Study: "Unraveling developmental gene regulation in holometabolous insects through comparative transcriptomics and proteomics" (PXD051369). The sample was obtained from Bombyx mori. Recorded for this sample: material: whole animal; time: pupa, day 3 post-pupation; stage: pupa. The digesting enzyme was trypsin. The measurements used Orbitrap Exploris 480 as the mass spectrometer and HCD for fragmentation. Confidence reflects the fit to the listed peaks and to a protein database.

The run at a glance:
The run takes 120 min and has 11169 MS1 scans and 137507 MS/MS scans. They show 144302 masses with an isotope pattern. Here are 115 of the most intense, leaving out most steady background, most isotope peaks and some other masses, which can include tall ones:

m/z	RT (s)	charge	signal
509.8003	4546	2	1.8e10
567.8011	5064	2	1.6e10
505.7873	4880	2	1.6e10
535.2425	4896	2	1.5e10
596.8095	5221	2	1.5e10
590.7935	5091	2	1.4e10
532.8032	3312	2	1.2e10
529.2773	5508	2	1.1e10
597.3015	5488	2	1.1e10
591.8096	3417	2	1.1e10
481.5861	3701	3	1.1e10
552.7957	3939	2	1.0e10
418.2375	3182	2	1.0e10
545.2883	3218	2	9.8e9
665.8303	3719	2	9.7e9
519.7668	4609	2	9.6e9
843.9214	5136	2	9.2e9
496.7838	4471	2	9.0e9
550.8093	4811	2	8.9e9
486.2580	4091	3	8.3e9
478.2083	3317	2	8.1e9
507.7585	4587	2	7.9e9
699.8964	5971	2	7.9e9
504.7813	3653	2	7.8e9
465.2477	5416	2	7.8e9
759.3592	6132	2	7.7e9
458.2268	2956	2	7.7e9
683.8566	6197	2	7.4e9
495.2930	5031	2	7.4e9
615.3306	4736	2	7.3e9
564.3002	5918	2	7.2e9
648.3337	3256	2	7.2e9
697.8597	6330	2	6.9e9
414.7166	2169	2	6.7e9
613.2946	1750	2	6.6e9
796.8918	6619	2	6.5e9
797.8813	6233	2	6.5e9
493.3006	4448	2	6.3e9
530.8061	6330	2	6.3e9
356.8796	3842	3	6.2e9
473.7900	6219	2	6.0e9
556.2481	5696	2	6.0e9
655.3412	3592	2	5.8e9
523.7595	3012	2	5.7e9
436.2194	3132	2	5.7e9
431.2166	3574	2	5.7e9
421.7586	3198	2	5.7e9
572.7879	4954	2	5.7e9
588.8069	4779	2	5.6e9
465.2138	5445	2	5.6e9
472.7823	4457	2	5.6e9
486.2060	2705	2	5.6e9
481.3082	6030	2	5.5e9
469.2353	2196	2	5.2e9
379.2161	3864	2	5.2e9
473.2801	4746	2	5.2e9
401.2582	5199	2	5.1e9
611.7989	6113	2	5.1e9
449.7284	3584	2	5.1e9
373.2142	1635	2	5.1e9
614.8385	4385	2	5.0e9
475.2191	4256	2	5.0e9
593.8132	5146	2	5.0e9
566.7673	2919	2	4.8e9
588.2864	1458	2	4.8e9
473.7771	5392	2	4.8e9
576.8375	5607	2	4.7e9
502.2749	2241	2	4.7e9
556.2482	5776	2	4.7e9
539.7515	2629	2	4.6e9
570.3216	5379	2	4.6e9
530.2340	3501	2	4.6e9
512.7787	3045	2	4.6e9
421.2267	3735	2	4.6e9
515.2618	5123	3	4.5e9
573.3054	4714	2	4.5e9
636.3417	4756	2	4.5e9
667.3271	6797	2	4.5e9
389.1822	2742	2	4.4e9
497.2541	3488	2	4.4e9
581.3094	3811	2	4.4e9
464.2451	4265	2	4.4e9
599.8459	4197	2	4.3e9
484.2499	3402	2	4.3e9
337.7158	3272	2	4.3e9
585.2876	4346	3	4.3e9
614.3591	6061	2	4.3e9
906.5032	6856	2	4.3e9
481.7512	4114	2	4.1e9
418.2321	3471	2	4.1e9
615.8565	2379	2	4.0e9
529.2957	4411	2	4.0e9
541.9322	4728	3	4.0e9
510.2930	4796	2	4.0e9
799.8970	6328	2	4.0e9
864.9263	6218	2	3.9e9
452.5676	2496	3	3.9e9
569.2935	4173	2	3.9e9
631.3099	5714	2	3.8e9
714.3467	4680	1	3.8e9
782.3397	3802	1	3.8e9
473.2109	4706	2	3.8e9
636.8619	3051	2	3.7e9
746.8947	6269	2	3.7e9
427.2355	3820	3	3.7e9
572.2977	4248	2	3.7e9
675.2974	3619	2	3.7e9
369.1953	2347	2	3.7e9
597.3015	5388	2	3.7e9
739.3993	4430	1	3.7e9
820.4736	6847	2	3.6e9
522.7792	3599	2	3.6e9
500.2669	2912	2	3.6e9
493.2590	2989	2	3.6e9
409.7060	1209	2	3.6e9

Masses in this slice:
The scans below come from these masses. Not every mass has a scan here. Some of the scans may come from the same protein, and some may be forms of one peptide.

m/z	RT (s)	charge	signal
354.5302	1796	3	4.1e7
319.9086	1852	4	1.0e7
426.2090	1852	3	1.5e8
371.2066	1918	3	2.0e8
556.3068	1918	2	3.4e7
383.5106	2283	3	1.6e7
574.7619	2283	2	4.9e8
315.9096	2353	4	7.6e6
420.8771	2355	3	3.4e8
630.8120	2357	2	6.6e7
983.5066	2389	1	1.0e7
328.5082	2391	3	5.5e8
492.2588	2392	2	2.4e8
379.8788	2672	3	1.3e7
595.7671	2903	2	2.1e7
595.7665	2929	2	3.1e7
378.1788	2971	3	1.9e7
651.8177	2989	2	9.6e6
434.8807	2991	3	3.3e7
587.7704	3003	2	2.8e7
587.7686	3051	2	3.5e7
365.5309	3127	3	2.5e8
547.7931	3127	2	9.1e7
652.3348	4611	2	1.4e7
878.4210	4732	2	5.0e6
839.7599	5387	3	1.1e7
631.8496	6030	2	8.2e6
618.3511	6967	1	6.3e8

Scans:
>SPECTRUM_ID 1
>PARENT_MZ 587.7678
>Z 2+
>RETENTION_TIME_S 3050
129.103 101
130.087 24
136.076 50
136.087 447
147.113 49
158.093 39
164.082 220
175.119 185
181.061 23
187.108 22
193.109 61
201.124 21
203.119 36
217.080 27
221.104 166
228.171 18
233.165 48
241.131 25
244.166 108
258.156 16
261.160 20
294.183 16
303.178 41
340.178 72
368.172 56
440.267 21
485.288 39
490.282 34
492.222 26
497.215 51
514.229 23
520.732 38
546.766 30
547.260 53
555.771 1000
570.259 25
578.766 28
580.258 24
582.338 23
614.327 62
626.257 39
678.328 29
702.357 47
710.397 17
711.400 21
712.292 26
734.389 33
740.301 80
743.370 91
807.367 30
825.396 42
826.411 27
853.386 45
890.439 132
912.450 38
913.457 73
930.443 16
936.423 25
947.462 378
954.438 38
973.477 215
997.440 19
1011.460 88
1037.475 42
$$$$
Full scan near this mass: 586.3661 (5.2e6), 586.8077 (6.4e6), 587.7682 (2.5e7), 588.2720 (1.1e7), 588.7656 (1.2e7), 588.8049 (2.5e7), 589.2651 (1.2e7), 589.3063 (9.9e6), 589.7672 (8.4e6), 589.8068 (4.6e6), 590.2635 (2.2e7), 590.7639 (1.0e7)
Assignment: [Delta:H(2)C(2)]-HGFEENLM[Oxidation]R
Est. probability: 0.80
Peak labels:
| m/z | ion |
|---|---|
| 555.771 | prec-CH4SO^2+ |
| 136.087 | a1 |
| 947.462 | y8-CH4SO |
| 164.082 | b1 |
| 175.119 | y1 |
| 221.104 | b2 |
| 890.439 | y7-CH4SO |
| 743.370 | y6-CH4SO |
| 1011.460 | y8 |
| 740.301 | b6 |
| 340.178 | a3 |
| 614.327 | y5-CH4SO |
| 193.109 | a2 |
| 368.172 | b3 |
| 497.215 | b4 |
| 853.386 | b7 |
| 825.396 | a7 |
| 626.257 | b5 |
| 485.288 | y4-CH4SO |
| 158.093 | y1-NH3 |
| 954.438 | y7 |
| 807.367 | y6 |
| 678.328 | y5 |
| 578.766 | prec-H2O^2+ |
| 936.423 | y7-H2O |
| 258.156 | y2-CH4SO |

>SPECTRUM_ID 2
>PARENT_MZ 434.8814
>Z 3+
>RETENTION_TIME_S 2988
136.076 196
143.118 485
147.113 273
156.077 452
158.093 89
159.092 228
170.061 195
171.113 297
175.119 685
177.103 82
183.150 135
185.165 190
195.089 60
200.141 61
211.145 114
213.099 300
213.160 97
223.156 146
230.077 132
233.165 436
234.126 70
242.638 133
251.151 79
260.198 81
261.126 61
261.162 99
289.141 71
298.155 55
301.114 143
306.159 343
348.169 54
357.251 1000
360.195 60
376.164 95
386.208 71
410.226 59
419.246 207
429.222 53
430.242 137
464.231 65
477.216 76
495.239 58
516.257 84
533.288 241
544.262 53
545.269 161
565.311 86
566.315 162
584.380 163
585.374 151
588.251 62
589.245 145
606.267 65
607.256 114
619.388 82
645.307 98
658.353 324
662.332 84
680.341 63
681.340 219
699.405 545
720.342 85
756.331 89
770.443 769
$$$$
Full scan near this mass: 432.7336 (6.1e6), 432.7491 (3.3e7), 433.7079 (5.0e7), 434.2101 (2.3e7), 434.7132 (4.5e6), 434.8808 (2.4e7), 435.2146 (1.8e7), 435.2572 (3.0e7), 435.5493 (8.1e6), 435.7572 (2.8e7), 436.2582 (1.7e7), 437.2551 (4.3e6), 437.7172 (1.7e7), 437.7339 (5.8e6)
Assignment: [Acetyl]-KHGFEENLMR
Est. probability: 0.90
Peak labels:
| m/z | ion |
|---|---|
| 175.119 | y1 |
| 143.118 | a1 |
| 306.159 | y2 |
| 171.113 | b1 |
| 533.288 | y4 |
| 419.246 | y3 |
| 645.307 | y5-NH3 |
| 158.093 | y1-NH3 |
| 662.332 | y5 |
| 516.257 | y4-NH3 |
| 495.239 | b4-NH3 |
| 348.169 | b3-NH3 |

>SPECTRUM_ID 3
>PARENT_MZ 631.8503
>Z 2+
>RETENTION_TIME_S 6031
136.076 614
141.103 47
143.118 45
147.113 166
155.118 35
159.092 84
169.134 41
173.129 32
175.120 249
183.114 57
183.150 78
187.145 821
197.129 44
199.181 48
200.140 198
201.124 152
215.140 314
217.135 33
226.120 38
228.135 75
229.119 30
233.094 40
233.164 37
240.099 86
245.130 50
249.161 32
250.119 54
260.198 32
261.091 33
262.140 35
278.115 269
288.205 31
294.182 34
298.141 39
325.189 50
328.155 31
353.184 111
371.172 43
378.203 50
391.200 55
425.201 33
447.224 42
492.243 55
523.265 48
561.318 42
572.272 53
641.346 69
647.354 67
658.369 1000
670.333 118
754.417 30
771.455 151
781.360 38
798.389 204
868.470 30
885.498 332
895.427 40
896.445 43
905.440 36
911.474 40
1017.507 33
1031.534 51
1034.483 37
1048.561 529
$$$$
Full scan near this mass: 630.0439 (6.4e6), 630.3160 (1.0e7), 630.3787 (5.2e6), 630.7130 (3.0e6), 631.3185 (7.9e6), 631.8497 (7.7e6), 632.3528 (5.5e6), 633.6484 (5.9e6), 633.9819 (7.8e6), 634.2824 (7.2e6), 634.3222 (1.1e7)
Assignment: TLYNIPSWIR
Est. probability: 0.99
Peak labels:
| m/z | ion |
|---|---|
| 658.369 | y5 |
| 187.145 | a2 |
| 136.076 | imm Y |
| 1048.561 | y8 |
| 885.498 | y7 |
| 215.140 | b2 |
| 278.115 | internal YN |
| 175.120 | y1 |
| 200.140 | internal NI-CO |
| 771.455 | y6 |
| 159.092 | imm W |
| 228.135 | internal NI |
| 641.346 | y5-NH3 |
| 391.200 | internal LYN |
| 492.243 | b4 |
| 250.119 | internal YN-CO |
| 1031.534 | y8-NH3 |
| 378.203 | b3 |
| 325.189 | internal NIP |
| 197.129 | b2-H2O |
| 371.172 | internal PSW |
| 561.318 | y4 |
| 288.205 | y2 |
| 868.470 | y7-NH3 |

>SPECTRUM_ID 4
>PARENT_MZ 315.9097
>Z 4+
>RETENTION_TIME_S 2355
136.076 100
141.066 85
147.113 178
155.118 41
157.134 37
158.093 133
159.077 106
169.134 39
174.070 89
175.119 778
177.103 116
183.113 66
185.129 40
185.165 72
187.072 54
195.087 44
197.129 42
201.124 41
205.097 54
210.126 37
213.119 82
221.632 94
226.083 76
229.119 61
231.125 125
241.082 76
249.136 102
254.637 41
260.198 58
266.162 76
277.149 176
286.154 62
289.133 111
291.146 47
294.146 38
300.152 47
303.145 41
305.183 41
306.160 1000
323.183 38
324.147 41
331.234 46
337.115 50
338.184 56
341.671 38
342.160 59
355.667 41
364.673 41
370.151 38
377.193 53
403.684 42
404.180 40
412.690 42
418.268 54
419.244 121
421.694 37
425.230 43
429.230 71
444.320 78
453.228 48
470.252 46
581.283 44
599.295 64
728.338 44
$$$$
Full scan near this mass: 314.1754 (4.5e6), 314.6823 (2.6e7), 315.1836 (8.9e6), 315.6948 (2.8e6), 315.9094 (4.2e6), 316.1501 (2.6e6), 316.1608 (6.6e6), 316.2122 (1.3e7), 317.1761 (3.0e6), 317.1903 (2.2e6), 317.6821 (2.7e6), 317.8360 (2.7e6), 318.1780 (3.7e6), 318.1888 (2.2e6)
Against scan 2, the neutral mass is about 42.01 Da lighter. Shared peaks include scan 2's y1, y2 and y3.
Assignment: KHGFEENLMR
Est. probability: 0.99
Peak labels:
| m/z | ion |
|---|---|
| 306.160 | y2 |
| 175.119 | y1 |
| 158.093 | y1-NH3 |
| 419.244 | y3 |
| 177.103 | internal GF-CO |
| 289.133 | y2-NH3 |
| 249.136 | b2-NH3 |
| 266.162 | b2 |
| 599.295 | b5 |
| 205.097 | internal GF |
| 453.228 | b4-NH3 |
| 300.152 | b5^2+ |
| 291.146 | b5-H2O^2+ |
| 470.252 | b4 |
| 728.338 | b6 |
| 581.283 | b5-H2O |
| 195.087 | internal HG |
| 412.690 | b7-H2O^2+ |
| 364.673 | b6^2+ |
| 355.667 | b6-H2O^2+ |
| 323.183 | b3 |
| 421.694 | b7^2+ |
| 210.126 | y3^2+ |

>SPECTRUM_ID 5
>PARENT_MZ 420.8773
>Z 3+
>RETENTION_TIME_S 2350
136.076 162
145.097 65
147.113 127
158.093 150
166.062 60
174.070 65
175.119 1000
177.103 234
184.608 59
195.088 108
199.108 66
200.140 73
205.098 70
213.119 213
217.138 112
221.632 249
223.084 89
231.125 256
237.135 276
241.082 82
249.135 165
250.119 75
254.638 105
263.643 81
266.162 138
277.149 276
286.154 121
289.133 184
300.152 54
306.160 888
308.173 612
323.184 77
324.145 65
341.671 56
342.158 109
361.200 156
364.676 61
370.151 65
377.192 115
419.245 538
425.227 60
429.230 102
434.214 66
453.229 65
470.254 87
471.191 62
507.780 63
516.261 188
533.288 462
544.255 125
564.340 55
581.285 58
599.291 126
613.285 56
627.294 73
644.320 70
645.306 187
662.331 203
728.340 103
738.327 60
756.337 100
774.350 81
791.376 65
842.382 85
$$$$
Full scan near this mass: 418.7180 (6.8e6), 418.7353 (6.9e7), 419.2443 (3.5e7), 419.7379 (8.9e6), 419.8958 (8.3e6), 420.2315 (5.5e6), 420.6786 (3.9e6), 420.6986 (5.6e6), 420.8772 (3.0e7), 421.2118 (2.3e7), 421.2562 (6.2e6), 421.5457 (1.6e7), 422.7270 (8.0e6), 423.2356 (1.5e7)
The same neutral mass as scan 4, in a different charge state and at about the same time. Recurring here: that scan's b4, b5, b5^2+, b6, b6^2+, y1, y2 and y3.
Assignment: KHGFEENLMR
Est. probability: 0.99
Peak labels:
| m/z | ion |
|---|---|
| 175.119 | y1 |
| 306.160 | y2 |
| 419.245 | y3 |
| 533.288 | y4 |
| 177.103 | internal GF-CO |
| 662.331 | y5 |
| 516.261 | y4-NH3 |
| 645.306 | y5-NH3 |
| 289.133 | y2-NH3 |
| 249.135 | b2-NH3 |
| 158.093 | y1-NH3 |
| 266.162 | b2 |
| 599.291 | b5 |
| 342.158 | internal HGF |
| 195.088 | internal HG |
| 728.340 | b6 |
| 470.254 | b4 |
| 842.382 | b7 |
| 774.350 | y6-NH3 |
| 323.184 | b3 |
| 205.098 | internal GF |
| 644.320 | y5-H2O |
| 791.376 | y6 |
| 453.229 | b4-NH3 |
| 364.676 | b6^2+ |
| 581.285 | b5-H2O |
| 300.152 | b5^2+ |

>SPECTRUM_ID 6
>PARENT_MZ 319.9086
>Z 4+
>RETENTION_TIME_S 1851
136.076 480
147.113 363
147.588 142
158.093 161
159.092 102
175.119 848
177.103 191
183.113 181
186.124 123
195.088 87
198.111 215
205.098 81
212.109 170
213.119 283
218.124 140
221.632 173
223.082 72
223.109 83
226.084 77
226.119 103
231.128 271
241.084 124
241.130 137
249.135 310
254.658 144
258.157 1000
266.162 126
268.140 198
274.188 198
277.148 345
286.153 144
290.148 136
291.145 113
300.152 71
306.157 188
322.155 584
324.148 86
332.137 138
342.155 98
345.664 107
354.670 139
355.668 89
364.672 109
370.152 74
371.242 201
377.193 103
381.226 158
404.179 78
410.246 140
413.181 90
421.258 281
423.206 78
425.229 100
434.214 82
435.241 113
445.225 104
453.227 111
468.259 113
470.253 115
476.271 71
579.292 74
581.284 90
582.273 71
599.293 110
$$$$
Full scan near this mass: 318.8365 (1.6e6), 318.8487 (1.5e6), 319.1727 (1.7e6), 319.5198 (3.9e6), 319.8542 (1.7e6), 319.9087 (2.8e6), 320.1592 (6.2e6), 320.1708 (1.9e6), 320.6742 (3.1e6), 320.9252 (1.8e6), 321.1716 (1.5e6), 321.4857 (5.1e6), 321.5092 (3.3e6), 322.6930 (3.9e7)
Against scan 5, this peptide measures about 16.00 Da heavier. The peaks in common include that scan's b2, b4, b5, b5^2+, b6^2+ and y1. Shifted by that mass: scan 5's y2 to 322.155, y3 to 435.241.
Assignment: KHGFEENLM[Oxidation]R
Est. probability: 0.99
Peak labels:
| m/z | ion |
|---|---|
| 258.157 | y2-CH4SO |
| 175.119 | y1 |
| 322.155 | y2 |
| 249.135 | b2-NH3 |
| 371.242 | y3-CH4SO |
| 306.157 | b3-NH3 |
| 158.093 | y1-NH3 |
| 218.124 | y3^2+ |
| 266.162 | b2 |
| 186.124 | y3-CH4SO^2+ |
| 470.253 | b4 |
| 291.145 | b5-H2O^2+ |
| 435.241 | y3 |
| 453.227 | b4-NH3 |
| 599.293 | b5 |
| 364.672 | b6^2+ |
| 342.155 | internal HGF |
| 413.181 | b7-NH3^2+ |
| 581.284 | b5-H2O |
| 355.668 | b6-H2O^2+ |
| 300.152 | b5^2+ |
| 582.273 | b5-NH3 |

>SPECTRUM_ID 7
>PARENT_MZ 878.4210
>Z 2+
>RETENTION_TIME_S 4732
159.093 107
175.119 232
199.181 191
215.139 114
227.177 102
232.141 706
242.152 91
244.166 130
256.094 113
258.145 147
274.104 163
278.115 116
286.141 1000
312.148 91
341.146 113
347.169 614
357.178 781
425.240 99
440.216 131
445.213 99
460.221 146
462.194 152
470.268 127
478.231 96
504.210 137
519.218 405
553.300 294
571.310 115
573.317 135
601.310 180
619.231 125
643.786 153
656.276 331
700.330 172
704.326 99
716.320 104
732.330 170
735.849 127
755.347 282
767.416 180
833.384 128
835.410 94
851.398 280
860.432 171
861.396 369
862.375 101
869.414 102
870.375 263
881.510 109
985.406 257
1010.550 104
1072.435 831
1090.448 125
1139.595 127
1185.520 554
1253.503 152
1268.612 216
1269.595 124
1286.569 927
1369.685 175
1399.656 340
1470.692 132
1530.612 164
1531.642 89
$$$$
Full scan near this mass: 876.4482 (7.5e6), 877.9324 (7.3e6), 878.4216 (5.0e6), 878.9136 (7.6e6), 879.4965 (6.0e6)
Assignment: not identified

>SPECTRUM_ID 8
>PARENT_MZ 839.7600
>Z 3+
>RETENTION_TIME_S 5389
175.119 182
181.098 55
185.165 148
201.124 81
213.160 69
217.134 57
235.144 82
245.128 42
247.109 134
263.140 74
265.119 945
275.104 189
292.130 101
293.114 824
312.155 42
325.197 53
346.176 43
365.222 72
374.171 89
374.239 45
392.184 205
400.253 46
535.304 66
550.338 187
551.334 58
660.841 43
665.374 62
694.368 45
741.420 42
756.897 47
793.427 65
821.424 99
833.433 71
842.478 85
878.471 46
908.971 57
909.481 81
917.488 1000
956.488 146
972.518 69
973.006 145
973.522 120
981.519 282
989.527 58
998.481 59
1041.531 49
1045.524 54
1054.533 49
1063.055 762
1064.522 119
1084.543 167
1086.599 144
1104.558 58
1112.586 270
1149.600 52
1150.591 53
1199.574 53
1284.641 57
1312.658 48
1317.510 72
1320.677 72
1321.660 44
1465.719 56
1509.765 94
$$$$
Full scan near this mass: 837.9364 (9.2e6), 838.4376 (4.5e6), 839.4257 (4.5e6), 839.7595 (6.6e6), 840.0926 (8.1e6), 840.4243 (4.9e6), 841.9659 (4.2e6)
Assignment: unknown

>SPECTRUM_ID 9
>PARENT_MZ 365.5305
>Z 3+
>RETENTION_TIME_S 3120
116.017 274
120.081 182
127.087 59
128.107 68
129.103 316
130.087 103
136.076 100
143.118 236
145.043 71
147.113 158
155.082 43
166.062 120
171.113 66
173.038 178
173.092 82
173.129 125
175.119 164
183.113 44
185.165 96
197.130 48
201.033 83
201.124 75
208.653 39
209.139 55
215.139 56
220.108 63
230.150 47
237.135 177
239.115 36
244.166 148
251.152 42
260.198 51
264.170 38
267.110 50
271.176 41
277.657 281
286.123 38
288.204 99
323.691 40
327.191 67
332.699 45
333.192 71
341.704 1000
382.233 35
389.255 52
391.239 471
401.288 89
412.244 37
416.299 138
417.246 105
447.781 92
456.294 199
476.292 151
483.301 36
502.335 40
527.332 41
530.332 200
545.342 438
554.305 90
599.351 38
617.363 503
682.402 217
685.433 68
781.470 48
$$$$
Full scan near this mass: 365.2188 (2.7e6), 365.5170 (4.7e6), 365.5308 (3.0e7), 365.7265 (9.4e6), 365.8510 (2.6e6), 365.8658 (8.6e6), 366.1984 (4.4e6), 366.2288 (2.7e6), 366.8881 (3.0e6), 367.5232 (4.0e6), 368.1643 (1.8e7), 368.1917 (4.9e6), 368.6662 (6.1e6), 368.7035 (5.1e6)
Assignment: C[Pyro-carbamidomethyl]GLVHELRK
Est. probability: 0.90
Peak labels:
| m/z | ion |
|---|---|
| 341.704 | y5^2+ |
| 391.239 | y6^2+ |
| 545.342 | y4 |
| 129.103 | y1-H2O |
| 116.017 | a1 |
| 143.118 | internal GL-CO |
| 682.402 | y5 |
| 173.038 | a2 |
| 237.135 | internal VH |
| 147.113 | y1 |
| 476.292 | y8^2+ |
| 416.299 | y3 |
| 130.087 | y1-NH3 |
| 447.781 | y7^2+ |
| 201.033 | b2 |
| 333.192 | y5-NH3^2+ |
| 171.113 | internal GL |
| 209.139 | internal VH-CO |
| 267.110 | internal HE |
| 781.470 | y6 |
| 332.699 | y5-H2O^2+ |
| 527.332 | y4-H2O |
| 208.653 | y3^2+ |
| 286.123 | a3 |
| 264.170 | y4-H2O^2+ |
| 239.115 | internal HE-CO |
| 382.233 | y6-H2O^2+ |

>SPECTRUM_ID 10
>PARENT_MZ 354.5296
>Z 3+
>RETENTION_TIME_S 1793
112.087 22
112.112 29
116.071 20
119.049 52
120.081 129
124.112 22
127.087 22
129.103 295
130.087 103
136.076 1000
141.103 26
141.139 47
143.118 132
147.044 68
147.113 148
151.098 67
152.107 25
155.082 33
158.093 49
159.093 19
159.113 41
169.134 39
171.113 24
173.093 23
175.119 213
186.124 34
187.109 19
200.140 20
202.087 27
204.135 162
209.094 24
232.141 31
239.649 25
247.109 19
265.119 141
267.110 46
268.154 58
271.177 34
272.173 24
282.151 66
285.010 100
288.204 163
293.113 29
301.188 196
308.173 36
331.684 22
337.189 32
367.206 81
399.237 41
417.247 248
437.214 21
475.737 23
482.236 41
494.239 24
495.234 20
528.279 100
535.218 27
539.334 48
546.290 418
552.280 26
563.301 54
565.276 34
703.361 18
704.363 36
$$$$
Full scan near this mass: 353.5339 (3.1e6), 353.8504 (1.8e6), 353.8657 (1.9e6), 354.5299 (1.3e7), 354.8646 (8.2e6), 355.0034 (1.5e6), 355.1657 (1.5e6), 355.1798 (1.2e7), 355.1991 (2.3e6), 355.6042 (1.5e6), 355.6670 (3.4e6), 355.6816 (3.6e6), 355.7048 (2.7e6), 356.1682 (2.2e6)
Assignment: not identified

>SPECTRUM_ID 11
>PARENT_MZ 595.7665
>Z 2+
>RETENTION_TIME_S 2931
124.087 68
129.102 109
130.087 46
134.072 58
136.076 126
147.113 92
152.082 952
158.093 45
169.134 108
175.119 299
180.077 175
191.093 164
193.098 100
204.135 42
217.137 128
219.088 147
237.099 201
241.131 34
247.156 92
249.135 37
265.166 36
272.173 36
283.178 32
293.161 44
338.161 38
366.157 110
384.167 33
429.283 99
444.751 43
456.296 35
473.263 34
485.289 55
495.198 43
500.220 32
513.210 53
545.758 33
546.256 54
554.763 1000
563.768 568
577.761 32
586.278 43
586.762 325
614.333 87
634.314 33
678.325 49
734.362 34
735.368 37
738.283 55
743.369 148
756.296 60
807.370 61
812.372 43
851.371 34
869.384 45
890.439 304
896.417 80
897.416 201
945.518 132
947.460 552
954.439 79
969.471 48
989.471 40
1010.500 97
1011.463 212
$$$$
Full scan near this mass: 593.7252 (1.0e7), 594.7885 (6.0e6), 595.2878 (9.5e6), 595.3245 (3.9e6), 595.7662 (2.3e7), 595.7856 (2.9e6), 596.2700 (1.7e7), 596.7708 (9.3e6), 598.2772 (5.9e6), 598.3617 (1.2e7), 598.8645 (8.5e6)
Against scan 6, the neutral mass is about 86.09 Da lighter. Shared peaks include that scan's y1. Moved by the same mass: that scan's b2 to 180.077 (b1 here), b4 to 384.167 (b3 here), b5 to 513.210 (b4 here).
Assignment: [Acetyl]-HGFEENLM[Oxidation]R
Est. probability: 0.85
Peak labels:
| m/z | ion |
|---|---|
| 152.082 | a1 |
| 563.768 | prec-CH4SO^2+ |
| 947.460 | y8-CH4SO |
| 586.762 | prec-H2O^2+ |
| 890.439 | y7-CH4SO |
| 175.119 | y1 |
| 1011.463 | y8 |
| 237.099 | b2 |
| 180.077 | b1 |
| 743.369 | y6-CH4SO |
| 219.088 | b2-H2O |
| 366.157 | b3-H2O |
| 954.439 | y7 |
| 807.370 | y6 |
| 756.296 | b6 |
| 738.283 | b6-H2O |
| 513.210 | b4 |
| 678.325 | y5 |
| 158.093 | y1-NH3 |
| 869.384 | b7 |
| 495.198 | b4-H2O |
| 851.371 | b7-H2O |
| 384.167 | b3 |

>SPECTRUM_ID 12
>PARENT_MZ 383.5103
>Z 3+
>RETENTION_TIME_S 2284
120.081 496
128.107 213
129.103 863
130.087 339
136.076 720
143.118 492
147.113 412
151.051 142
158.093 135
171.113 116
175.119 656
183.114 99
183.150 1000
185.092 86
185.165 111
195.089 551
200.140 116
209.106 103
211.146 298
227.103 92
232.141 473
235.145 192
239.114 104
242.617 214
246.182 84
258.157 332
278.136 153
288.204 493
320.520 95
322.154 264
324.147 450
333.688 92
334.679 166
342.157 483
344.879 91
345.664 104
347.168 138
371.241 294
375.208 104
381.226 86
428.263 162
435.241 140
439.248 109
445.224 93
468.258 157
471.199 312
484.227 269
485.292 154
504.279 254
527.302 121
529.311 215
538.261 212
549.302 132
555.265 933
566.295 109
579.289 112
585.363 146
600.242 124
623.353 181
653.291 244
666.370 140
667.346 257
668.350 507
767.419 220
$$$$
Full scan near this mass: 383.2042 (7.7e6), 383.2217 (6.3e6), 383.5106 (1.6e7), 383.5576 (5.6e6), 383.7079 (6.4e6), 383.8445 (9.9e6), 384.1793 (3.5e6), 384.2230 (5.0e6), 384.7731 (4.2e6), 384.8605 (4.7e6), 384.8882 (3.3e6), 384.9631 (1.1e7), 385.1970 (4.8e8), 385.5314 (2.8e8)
Against scan 11, the neutral mass is about 42.01 Da lighter. Recurring here: that scan's y1. Shifted by that mass: that scan's b2 to 195.089, b3 to 342.157, b4 to 471.199.
Assignment: HGFEENLM[Oxidation]R
Est. probability: 0.99
Peak labels:
| m/z | ion |
|---|---|
| 175.119 | y1 |
| 195.089 | b2 |
| 120.081 | imm F |
| 342.157 | b3 |
| 324.147 | b3-H2O |
| 258.157 | y2-CH4SO |
| 471.199 | b4 |
| 371.241 | y3-CH4SO |
| 322.154 | y2 |
| 435.241 | y3 |
| 158.093 | y1-NH3 |
| 600.242 | b5 |

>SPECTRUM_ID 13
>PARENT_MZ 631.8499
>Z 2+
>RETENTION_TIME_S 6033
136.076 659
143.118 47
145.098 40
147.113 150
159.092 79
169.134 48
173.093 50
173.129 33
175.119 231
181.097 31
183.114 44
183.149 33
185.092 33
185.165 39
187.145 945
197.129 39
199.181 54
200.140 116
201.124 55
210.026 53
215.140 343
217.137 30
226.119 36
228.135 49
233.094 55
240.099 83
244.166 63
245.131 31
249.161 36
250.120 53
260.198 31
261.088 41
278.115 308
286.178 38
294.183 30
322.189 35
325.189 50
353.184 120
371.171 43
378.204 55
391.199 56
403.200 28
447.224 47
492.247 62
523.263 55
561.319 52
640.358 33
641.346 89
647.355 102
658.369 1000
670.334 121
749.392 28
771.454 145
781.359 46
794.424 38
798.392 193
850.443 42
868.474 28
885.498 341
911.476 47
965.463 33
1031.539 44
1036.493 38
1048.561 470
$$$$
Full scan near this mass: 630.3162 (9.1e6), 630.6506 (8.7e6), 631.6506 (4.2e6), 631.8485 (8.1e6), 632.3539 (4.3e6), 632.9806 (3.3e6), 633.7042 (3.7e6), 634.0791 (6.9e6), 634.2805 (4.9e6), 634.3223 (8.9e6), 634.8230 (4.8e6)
Same precursor as scan 3 and at about the same time. Recurring here: scan 3's b3, b4, y1, y4, y5, y6, y7 and y8.
Assignment: TLYNIPSWIR
Est. probability: 0.99
Peak labels:
| m/z | ion |
|---|---|
| 658.369 | y5 |
| 187.145 | a2 |
| 136.076 | imm Y |
| 1048.561 | y8 |
| 215.140 | b2 |
| 885.498 | y7 |
| 278.115 | internal YN |
| 175.119 | y1 |
| 771.454 | y6 |
| 200.140 | internal NI-CO |
| 641.346 | y5-NH3 |
| 159.092 | imm W |
| 492.247 | b4 |
| 391.199 | internal LYN |
| 378.204 | b3 |
| 250.120 | internal YN-CO |
| 561.319 | y4 |
| 325.189 | internal NIP |
| 228.135 | internal NI |
| 1031.539 | y8-NH3 |
| 371.171 | internal PSW |
| 197.129 | b2-H2O |
| 185.092 | internal PS |
| 640.358 | y5-H2O |
| 868.474 | y7-NH3 |

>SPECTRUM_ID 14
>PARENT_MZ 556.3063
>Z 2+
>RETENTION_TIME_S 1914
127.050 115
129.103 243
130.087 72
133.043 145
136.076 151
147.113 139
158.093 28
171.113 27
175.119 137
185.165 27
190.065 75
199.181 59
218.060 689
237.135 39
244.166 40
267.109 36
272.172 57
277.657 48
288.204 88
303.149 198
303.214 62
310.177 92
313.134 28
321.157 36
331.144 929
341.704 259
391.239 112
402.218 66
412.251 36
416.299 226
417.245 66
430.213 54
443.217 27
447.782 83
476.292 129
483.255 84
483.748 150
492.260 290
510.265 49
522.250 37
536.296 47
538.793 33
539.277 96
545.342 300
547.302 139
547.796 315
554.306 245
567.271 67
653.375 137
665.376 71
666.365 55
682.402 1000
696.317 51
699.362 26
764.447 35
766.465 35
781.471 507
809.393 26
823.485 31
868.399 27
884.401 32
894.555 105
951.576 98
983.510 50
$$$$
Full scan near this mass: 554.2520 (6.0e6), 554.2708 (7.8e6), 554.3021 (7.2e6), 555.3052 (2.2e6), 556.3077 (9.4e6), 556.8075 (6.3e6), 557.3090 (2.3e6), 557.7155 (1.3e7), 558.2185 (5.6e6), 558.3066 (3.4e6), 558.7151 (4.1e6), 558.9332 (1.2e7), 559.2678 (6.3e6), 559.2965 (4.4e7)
Against scan 9, this peptide measures about 17.03 Da heavier. The peaks in common include scan 9's y3, y4, y5, y5^2+, y6, y6^2+, y7^2+ and y8^2+. Shifted by that mass: that scan's b2 to 218.060.
Assignment: C[Carbamidomethyl]GLVHELRK
Est. probability: 0.99
Peak labels:
| m/z | ion |
|---|---|
| 682.402 | y5 |
| 331.144 | b3 |
| 218.060 | b2 |
| 781.471 | y6 |
| 547.796 | prec-NH3^2+ |
| 545.342 | y4 |
| 341.704 | y5^2+ |
| 129.103 | y1-H2O |
| 416.299 | y3 |
| 303.149 | a3 |
| 133.043 | a1 |
| 547.302 | prec-H2O^2+ |
| 147.113 | y1 |
| 476.292 | y8^2+ |
| 391.239 | y6^2+ |
| 894.555 | y7 |
| 951.576 | y8 |
| 539.277 | a5 |
| 483.255 | b8^2+ |
| 447.782 | y7^2+ |
| 190.065 | a2 |
| 130.087 | y1-NH3 |
| 665.376 | y5-NH3 |
| 567.271 | b5 |
| 402.218 | a4 |
| 303.214 | y2 |
| 430.213 | b4 |
| 696.317 | b6 |
| 536.296 | internal HELR |
| 237.135 | internal VH |
| 267.109 | internal HE |
| 764.447 | y6-NH3 |
| 313.134 | b3-H2O |
| 171.113 | internal GL |
| 809.393 | b7 |

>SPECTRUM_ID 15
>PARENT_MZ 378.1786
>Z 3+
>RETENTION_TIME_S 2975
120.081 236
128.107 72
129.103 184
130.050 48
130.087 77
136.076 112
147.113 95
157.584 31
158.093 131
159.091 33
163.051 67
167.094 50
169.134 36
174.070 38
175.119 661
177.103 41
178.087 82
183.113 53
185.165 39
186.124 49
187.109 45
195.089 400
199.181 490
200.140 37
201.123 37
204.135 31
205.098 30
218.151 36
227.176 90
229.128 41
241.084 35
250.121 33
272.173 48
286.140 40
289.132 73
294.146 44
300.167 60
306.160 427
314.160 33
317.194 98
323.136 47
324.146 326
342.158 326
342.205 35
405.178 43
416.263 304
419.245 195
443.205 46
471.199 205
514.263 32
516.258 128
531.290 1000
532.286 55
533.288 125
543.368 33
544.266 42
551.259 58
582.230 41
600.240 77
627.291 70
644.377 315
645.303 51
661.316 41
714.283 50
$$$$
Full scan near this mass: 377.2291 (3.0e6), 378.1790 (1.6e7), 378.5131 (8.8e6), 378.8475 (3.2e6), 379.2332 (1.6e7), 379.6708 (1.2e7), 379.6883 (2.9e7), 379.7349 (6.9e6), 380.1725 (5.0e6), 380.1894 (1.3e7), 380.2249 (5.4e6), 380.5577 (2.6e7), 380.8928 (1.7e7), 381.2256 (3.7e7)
Against scan 12, the neutral mass is about 16.00 Da lighter. Recurring here: scan 12's b2, b3, b4, b5 and y1. Moved by the same mass: that scan's y2 to 306.160, y3 to 419.245.
Assignment: HGFEENLMR
Est. probability: 0.99
Peak labels:
| m/z | ion |
|---|---|
| 175.119 | y1 |
| 306.160 | y2 |
| 195.089 | b2 |
| 324.146 | b3-H2O |
| 342.158 | b3 |
| 120.081 | imm F |
| 471.199 | b4 |
| 419.245 | y3 |
| 158.093 | y1-NH3 |
| 516.258 | y4-NH3 |
| 533.288 | y4 |
| 600.240 | b5 |
| 289.132 | y2-NH3 |
| 645.303 | y5-NH3 |
| 714.283 | b6 |
| 167.094 | a2 |
| 443.205 | a4 |
| 582.230 | b5-H2O |
| 177.103 | internal GF-CO |
| 314.160 | a3 |
| 205.098 | internal GF |

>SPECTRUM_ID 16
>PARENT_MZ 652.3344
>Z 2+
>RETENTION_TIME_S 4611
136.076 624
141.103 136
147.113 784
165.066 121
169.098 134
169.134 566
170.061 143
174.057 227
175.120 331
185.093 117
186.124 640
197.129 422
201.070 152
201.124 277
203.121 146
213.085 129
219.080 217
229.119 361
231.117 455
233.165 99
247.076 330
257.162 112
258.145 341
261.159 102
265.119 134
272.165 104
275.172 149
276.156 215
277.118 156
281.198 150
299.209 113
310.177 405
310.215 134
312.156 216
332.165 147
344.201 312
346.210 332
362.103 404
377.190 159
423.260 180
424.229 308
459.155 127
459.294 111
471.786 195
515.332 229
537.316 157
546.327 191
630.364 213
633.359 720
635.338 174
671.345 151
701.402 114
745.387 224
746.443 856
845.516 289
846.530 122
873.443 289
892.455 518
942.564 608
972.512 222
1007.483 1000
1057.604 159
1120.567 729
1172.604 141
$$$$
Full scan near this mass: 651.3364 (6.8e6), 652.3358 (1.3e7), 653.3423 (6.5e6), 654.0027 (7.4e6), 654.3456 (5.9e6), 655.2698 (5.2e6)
Assignment: unassigned

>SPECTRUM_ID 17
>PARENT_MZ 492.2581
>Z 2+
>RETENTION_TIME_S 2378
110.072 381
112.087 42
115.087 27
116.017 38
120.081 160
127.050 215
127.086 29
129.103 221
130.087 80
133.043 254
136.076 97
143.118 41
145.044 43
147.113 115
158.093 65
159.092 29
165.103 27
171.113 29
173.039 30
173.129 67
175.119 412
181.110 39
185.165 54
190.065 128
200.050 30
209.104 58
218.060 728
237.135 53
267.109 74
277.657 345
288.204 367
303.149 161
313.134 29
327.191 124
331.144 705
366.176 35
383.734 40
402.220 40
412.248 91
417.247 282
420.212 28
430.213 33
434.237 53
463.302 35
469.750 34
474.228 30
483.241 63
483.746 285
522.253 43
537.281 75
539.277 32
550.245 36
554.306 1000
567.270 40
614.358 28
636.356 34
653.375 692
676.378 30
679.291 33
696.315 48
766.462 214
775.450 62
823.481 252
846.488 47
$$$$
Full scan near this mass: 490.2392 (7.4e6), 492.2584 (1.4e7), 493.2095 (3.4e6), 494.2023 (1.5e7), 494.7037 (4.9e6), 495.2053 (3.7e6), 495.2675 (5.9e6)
Compared with scan 14, the neutral mass is about 128.10 Da lighter. Shared peaks include scan 14's b2, b3, b4, b5 and b6. Moved by the same mass, divided by the ion's charge: scan 14's y2 to 175.119 (y1 here), y3 to 288.204 (y2 here), y4 to 417.247 (y3 here), y5 to 554.306 (y4 here), y5^2+ to 277.657 (y4^2+ here).
Assignment: C[Carbamidomethyl]GLVHELR
Est. probability: 0.99
Peak labels:
| m/z | ion |
|---|---|
| 554.306 | y4 |
| 218.060 | b2 |
| 331.144 | b3 |
| 653.375 | y5 |
| 175.119 | y1 |
| 110.072 | imm H |
| 288.204 | y2 |
| 277.657 | y4^2+ |
| 483.746 | prec-NH3^2+ |
| 417.247 | y3 |
| 133.043 | a1 |
| 823.481 | y7 |
| 766.462 | y6 |
| 303.149 | a3 |
| 190.065 | a2 |
| 327.191 | y5^2+ |
| 412.248 | y7^2+ |
| 537.281 | y4-NH3 |
| 267.109 | internal HE |
| 158.093 | y1-NH3 |
| 237.135 | internal VH |
| 696.315 | b6 |
| 112.087 | imm R-NH3 |
| 143.118 | internal GL-CO |
| 383.734 | y6^2+ |
| 402.220 | a4 |
| 567.270 | b5 |
| 366.176 | internal VHE |
| 430.213 | b4 |
| 539.277 | a5 |
| 200.050 | b2-H2O |
| 171.113 | internal GL |
| 313.134 | b3-H2O |

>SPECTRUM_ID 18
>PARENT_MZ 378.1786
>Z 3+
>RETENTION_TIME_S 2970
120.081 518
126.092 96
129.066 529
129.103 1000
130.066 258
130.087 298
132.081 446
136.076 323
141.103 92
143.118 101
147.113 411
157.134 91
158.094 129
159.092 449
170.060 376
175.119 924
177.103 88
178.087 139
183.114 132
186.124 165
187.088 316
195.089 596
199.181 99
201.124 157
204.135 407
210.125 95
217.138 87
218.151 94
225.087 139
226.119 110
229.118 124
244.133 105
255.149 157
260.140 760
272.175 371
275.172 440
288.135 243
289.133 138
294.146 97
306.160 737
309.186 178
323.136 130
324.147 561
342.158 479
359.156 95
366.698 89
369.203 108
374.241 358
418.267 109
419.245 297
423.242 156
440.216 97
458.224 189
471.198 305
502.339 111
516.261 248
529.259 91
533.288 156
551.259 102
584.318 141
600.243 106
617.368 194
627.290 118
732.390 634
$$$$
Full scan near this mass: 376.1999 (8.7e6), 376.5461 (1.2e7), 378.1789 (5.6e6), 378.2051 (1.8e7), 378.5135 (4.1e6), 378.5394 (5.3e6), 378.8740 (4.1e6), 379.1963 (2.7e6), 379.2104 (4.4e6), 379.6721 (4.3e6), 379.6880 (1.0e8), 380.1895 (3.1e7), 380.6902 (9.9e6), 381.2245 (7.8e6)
The same precursor as scan 15 and at about the same time. The peaks in common include scan 15's b2, b3, b4, b5, y1, y2, y3 and y4.
Assignment: HGFEENLMR
Est. probability: 0.99
Peak labels:
| m/z | ion |
|---|---|
| 175.119 | y1 |
| 306.160 | y2 |
| 195.089 | b2 |
| 324.147 | b3-H2O |
| 120.081 | imm F |
| 342.158 | b3 |
| 471.198 | b4 |
| 419.245 | y3 |
| 516.261 | y4-NH3 |
| 533.288 | y4 |
| 289.133 | y2-NH3 |
| 158.094 | y1-NH3 |
| 600.243 | b5 |
| 210.125 | y3^2+ |
Probable second peptide in the scan: TWIDDKVAGK/3 at m/z 378.21, with y1 147.113, y2 204.135, y3 275.172, b2 288.135, y4 374.241, y5 502.339, y6 617.368, y7 732.390

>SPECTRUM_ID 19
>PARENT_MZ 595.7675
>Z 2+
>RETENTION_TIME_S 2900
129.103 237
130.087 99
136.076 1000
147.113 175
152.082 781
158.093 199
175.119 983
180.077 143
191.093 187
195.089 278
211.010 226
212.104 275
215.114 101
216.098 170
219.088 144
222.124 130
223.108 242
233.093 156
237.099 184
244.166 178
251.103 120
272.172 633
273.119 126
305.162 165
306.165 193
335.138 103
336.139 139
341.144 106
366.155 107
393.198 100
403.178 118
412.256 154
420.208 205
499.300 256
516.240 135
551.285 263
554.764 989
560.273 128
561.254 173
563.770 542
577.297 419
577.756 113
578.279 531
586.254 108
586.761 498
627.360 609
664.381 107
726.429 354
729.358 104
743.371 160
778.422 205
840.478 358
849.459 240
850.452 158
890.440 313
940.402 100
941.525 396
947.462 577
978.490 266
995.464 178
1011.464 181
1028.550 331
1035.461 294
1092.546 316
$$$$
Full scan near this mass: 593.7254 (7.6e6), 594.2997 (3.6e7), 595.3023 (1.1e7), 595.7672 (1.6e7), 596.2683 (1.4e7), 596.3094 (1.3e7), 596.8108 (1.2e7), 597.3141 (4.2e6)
Assignment: unassigned

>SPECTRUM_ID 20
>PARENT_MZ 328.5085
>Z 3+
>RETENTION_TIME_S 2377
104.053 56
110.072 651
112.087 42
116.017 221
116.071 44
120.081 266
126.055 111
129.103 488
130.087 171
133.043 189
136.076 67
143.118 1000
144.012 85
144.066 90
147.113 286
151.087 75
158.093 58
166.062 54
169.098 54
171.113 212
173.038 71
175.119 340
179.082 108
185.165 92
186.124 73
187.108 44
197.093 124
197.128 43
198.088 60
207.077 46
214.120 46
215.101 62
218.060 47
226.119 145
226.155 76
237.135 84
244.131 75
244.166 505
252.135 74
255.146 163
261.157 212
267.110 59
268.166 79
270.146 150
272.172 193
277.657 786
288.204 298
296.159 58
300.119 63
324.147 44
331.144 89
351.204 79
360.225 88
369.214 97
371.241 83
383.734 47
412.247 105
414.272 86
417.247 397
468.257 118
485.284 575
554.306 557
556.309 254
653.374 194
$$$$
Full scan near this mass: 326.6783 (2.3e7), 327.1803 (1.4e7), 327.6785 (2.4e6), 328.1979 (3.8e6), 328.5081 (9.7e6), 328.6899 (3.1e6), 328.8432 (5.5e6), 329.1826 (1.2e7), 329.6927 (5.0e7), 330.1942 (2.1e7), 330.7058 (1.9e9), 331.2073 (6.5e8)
Same neutral mass as scan 17, at another charge and at about the same time. The peaks in common include scan 17's y1, y2, y3, y4, y4^2+, y5, y6^2+ and y7^2+.
Assignment: C[Carbamidomethyl]GLVHELR
Est. probability: 0.99
Peak labels:
| m/z | ion |
|---|---|
| 277.657 | y4^2+ |
| 110.072 | imm H |
| 554.306 | y4 |
| 417.247 | y3 |
| 175.119 | y1 |
| 288.204 | y2 |
| 653.374 | y5 |
| 133.043 | a1 |
| 412.247 | y7^2+ |
| 331.144 | b3 |
| 158.093 | y1-NH3 |
| 218.060 | b2 |
| 383.734 | y6^2+ |
| 112.087 | imm R-NH3 |

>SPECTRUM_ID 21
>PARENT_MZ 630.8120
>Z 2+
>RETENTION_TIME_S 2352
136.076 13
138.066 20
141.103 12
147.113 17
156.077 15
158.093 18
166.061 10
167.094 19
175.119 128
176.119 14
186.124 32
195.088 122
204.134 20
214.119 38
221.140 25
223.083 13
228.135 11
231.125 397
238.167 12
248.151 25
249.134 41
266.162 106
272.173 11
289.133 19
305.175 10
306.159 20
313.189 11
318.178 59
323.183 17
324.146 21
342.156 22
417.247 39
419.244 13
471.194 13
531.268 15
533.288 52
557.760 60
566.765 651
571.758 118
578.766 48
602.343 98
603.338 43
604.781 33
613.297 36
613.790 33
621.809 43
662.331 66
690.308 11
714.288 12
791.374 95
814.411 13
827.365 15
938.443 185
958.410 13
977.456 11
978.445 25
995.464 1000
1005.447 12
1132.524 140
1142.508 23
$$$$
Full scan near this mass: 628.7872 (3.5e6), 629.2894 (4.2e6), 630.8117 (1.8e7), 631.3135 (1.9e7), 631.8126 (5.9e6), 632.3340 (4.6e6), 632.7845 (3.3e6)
Same neutral mass as scan 4, at another charge and at about the same time. Shared peaks include that scan's b2, b3, y1, y2 and y3.
Assignment: KHGFEENLMR
Est. probability: 0.99
Peak labels:
| m/z | ion |
|---|---|
| 995.464 | y8 |
| 566.765 | y9^2+ |
| 938.443 | y7 |
| 1132.524 | y9 |
| 175.119 | y1 |
| 195.088 | internal HG |
| 266.162 | b2 |
| 791.374 | y6 |
| 662.331 | y5 |
| 557.760 | y9-H2O^2+ |
| 533.288 | y4 |
| 621.809 | prec-H2O^2+ |
| 249.134 | b2-NH3 |
| 978.445 | y8-NH3 |
| 248.151 | b2-H2O |
| 342.156 | internal HGF |
| 306.159 | y2 |
| 167.094 | internal HG-CO |
| 289.133 | y2-NH3 |
| 158.093 | y1-NH3 |
| 323.183 | b3 |
| 419.244 | y3 |
| 238.167 | a2 |
| 977.456 | y8-H2O |
| 228.135 | internal NL |
| 305.175 | b3-H2O |

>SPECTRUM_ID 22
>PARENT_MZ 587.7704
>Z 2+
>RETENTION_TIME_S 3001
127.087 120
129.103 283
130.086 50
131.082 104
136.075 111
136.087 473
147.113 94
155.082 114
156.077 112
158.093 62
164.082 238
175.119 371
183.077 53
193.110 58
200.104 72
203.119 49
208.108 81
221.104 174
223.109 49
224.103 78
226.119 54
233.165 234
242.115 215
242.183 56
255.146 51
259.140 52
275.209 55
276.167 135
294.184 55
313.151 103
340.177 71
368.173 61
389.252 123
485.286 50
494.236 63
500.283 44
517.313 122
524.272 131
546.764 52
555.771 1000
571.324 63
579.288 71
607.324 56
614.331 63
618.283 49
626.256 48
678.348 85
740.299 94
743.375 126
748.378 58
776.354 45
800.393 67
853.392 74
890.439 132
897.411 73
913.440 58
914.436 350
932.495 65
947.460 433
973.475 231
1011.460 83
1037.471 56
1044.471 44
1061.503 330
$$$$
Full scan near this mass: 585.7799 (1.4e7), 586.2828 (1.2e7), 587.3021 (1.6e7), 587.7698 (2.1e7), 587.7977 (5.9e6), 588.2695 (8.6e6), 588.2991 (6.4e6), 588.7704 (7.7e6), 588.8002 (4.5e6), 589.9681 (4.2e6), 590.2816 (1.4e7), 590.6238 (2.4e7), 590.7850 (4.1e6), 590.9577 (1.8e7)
Against scan 12, the neutral mass is about 26.02 Da heavier. Shared peaks include that scan's y1. Shifted by that mass: that scan's b2 to 221.104, b3 to 368.173, b5 to 626.256.
Assignment: [Delta:H(2)C(2)]-HGFEENLM[Oxidation]R
Est. probability: 0.75
Peak labels:
| m/z | ion |
|---|---|
| 555.771 | prec-CH4SO^2+ |
| 136.087 | a1 |
| 947.460 | y8-CH4SO |
| 175.119 | y1 |
| 164.082 | b1 |
| 221.104 | b2 |
| 890.439 | y7-CH4SO |
| 743.375 | y6-CH4SO |
| 740.299 | b6 |
| 1011.460 | y8 |
| 853.392 | b7 |
| 340.177 | a3 |
| 614.331 | y5-CH4SO |
| 158.093 | y1-NH3 |
| 368.173 | b3 |
| 193.110 | a2 |
| 485.286 | y4-CH4SO |
| 626.256 | b5 |

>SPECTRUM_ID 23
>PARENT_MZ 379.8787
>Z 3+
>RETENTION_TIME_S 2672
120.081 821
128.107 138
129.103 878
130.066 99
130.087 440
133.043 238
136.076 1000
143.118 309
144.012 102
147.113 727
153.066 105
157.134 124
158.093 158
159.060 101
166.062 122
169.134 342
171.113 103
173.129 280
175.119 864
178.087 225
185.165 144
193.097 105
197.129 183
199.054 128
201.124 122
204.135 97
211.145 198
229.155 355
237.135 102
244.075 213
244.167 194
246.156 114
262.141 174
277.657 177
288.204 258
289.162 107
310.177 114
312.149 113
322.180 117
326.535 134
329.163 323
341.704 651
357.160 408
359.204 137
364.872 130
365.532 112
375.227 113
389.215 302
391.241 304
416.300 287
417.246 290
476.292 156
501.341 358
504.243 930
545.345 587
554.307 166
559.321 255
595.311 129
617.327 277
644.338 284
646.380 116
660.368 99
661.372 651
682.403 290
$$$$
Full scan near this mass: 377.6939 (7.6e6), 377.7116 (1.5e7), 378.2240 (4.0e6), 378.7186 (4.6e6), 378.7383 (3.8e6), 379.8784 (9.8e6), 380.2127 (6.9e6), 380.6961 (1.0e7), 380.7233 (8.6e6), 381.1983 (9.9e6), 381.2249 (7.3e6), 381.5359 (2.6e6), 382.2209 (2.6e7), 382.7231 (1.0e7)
Against scan 14, the neutral mass is about 26.02 Da heavier. Recurring here: that scan's y1, y3, y4, y5, y5^2+, y6^2+ and y8^2+. Moved by the same mass: that scan's b2 to 244.075, b3 to 357.160.
Assignment: [Delta:H(2)C(2)]-C[Carbamidomethyl]GLVHELRK
Est. probability: 0.90
Peak labels:
| m/z | ion |
|---|---|
| 129.103 | y1-H2O |
| 147.113 | y1 |
| 341.704 | y5^2+ |
| 545.345 | y4 |
| 130.087 | y1-NH3 |
| 357.160 | b3 |
| 329.163 | a3 |
| 391.241 | y6^2+ |
| 682.403 | y5 |
| 416.300 | y3 |
| 133.043 | imm C(cam) |
| 244.075 | b2 |
| 476.292 | y8^2+ |
| 159.060 | a1 |

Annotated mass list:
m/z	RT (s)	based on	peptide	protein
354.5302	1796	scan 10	unknown	-
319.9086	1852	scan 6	KHGFEENLM[Oxidation]R	Lysozyme (P48816)
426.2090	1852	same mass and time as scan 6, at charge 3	KHGFEENLM[Oxidation]R	Lysozyme (P48816)
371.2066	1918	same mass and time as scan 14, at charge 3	C[Carbamidomethyl]GLVHELRK	Lysozyme (P48816)
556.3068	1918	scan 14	C[Carbamidomethyl]GLVHELRK	Lysozyme (P48816)
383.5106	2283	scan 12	HGFEENLM[Oxidation]R	Lysozyme (P48816)
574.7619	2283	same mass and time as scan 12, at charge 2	HGFEENLM[Oxidation]R	Lysozyme (P48816)
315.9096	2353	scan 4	KHGFEENLMR	Lysozyme (P48816)
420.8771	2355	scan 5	KHGFEENLMR	Lysozyme (P48816)
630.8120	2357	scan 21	KHGFEENLMR	Lysozyme (P48816)
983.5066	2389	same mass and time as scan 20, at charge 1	C[Carbamidomethyl]GLVHELR	Lysozyme (P48816)
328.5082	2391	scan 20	C[Carbamidomethyl]GLVHELR	Lysozyme (P48816)
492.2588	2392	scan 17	C[Carbamidomethyl]GLVHELR	Lysozyme (P48816)
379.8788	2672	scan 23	[Delta:H(2)C(2)]-C[Carbamidomethyl]GLVHELRK	Lysozyme (P48816)
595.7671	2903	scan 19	unknown	-
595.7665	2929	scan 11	[Acetyl]-HGFEENLM[Oxidation]R	Lysozyme (P48816)
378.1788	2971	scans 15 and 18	HGFEENLMR	Lysozyme (P48816)
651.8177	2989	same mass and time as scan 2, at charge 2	[Acetyl]-KHGFEENLMR	Lysozyme (P48816)
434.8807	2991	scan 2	[Acetyl]-KHGFEENLMR	Lysozyme (P48816)
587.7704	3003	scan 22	[Delta:H(2)C(2)]-HGFEENLM[Oxidation]R (uncertain)	Lysozyme (P48816), if the peptide is right
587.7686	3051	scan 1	[Delta:H(2)C(2)]-HGFEENLM[Oxidation]R (uncertain)	Lysozyme (P48816), if the peptide is right
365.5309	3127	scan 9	C[Pyro-carbamidomethyl]GLVHELRK	Lysozyme (P48816)
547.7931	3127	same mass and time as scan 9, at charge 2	C[Pyro-carbamidomethyl]GLVHELRK	Lysozyme (P48816)
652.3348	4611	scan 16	unknown	-
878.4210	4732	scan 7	unknown	-
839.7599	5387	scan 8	unknown	-
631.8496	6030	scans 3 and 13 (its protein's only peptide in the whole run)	TLYNIPSWIR	Large ribosomal subunit protein mL51 (A0A8R2ANG0) (rests on one peptide)
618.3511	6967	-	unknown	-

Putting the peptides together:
- Scans 2, 4, 5, 6, 9, 11, 12, 14, 15, 17, 18, 20, 21 and 23: 4 peptides of Lysozyme (P48816). These scans cover residues 24-41 of its 137 residues. Scans 1 and 22 may belong here too.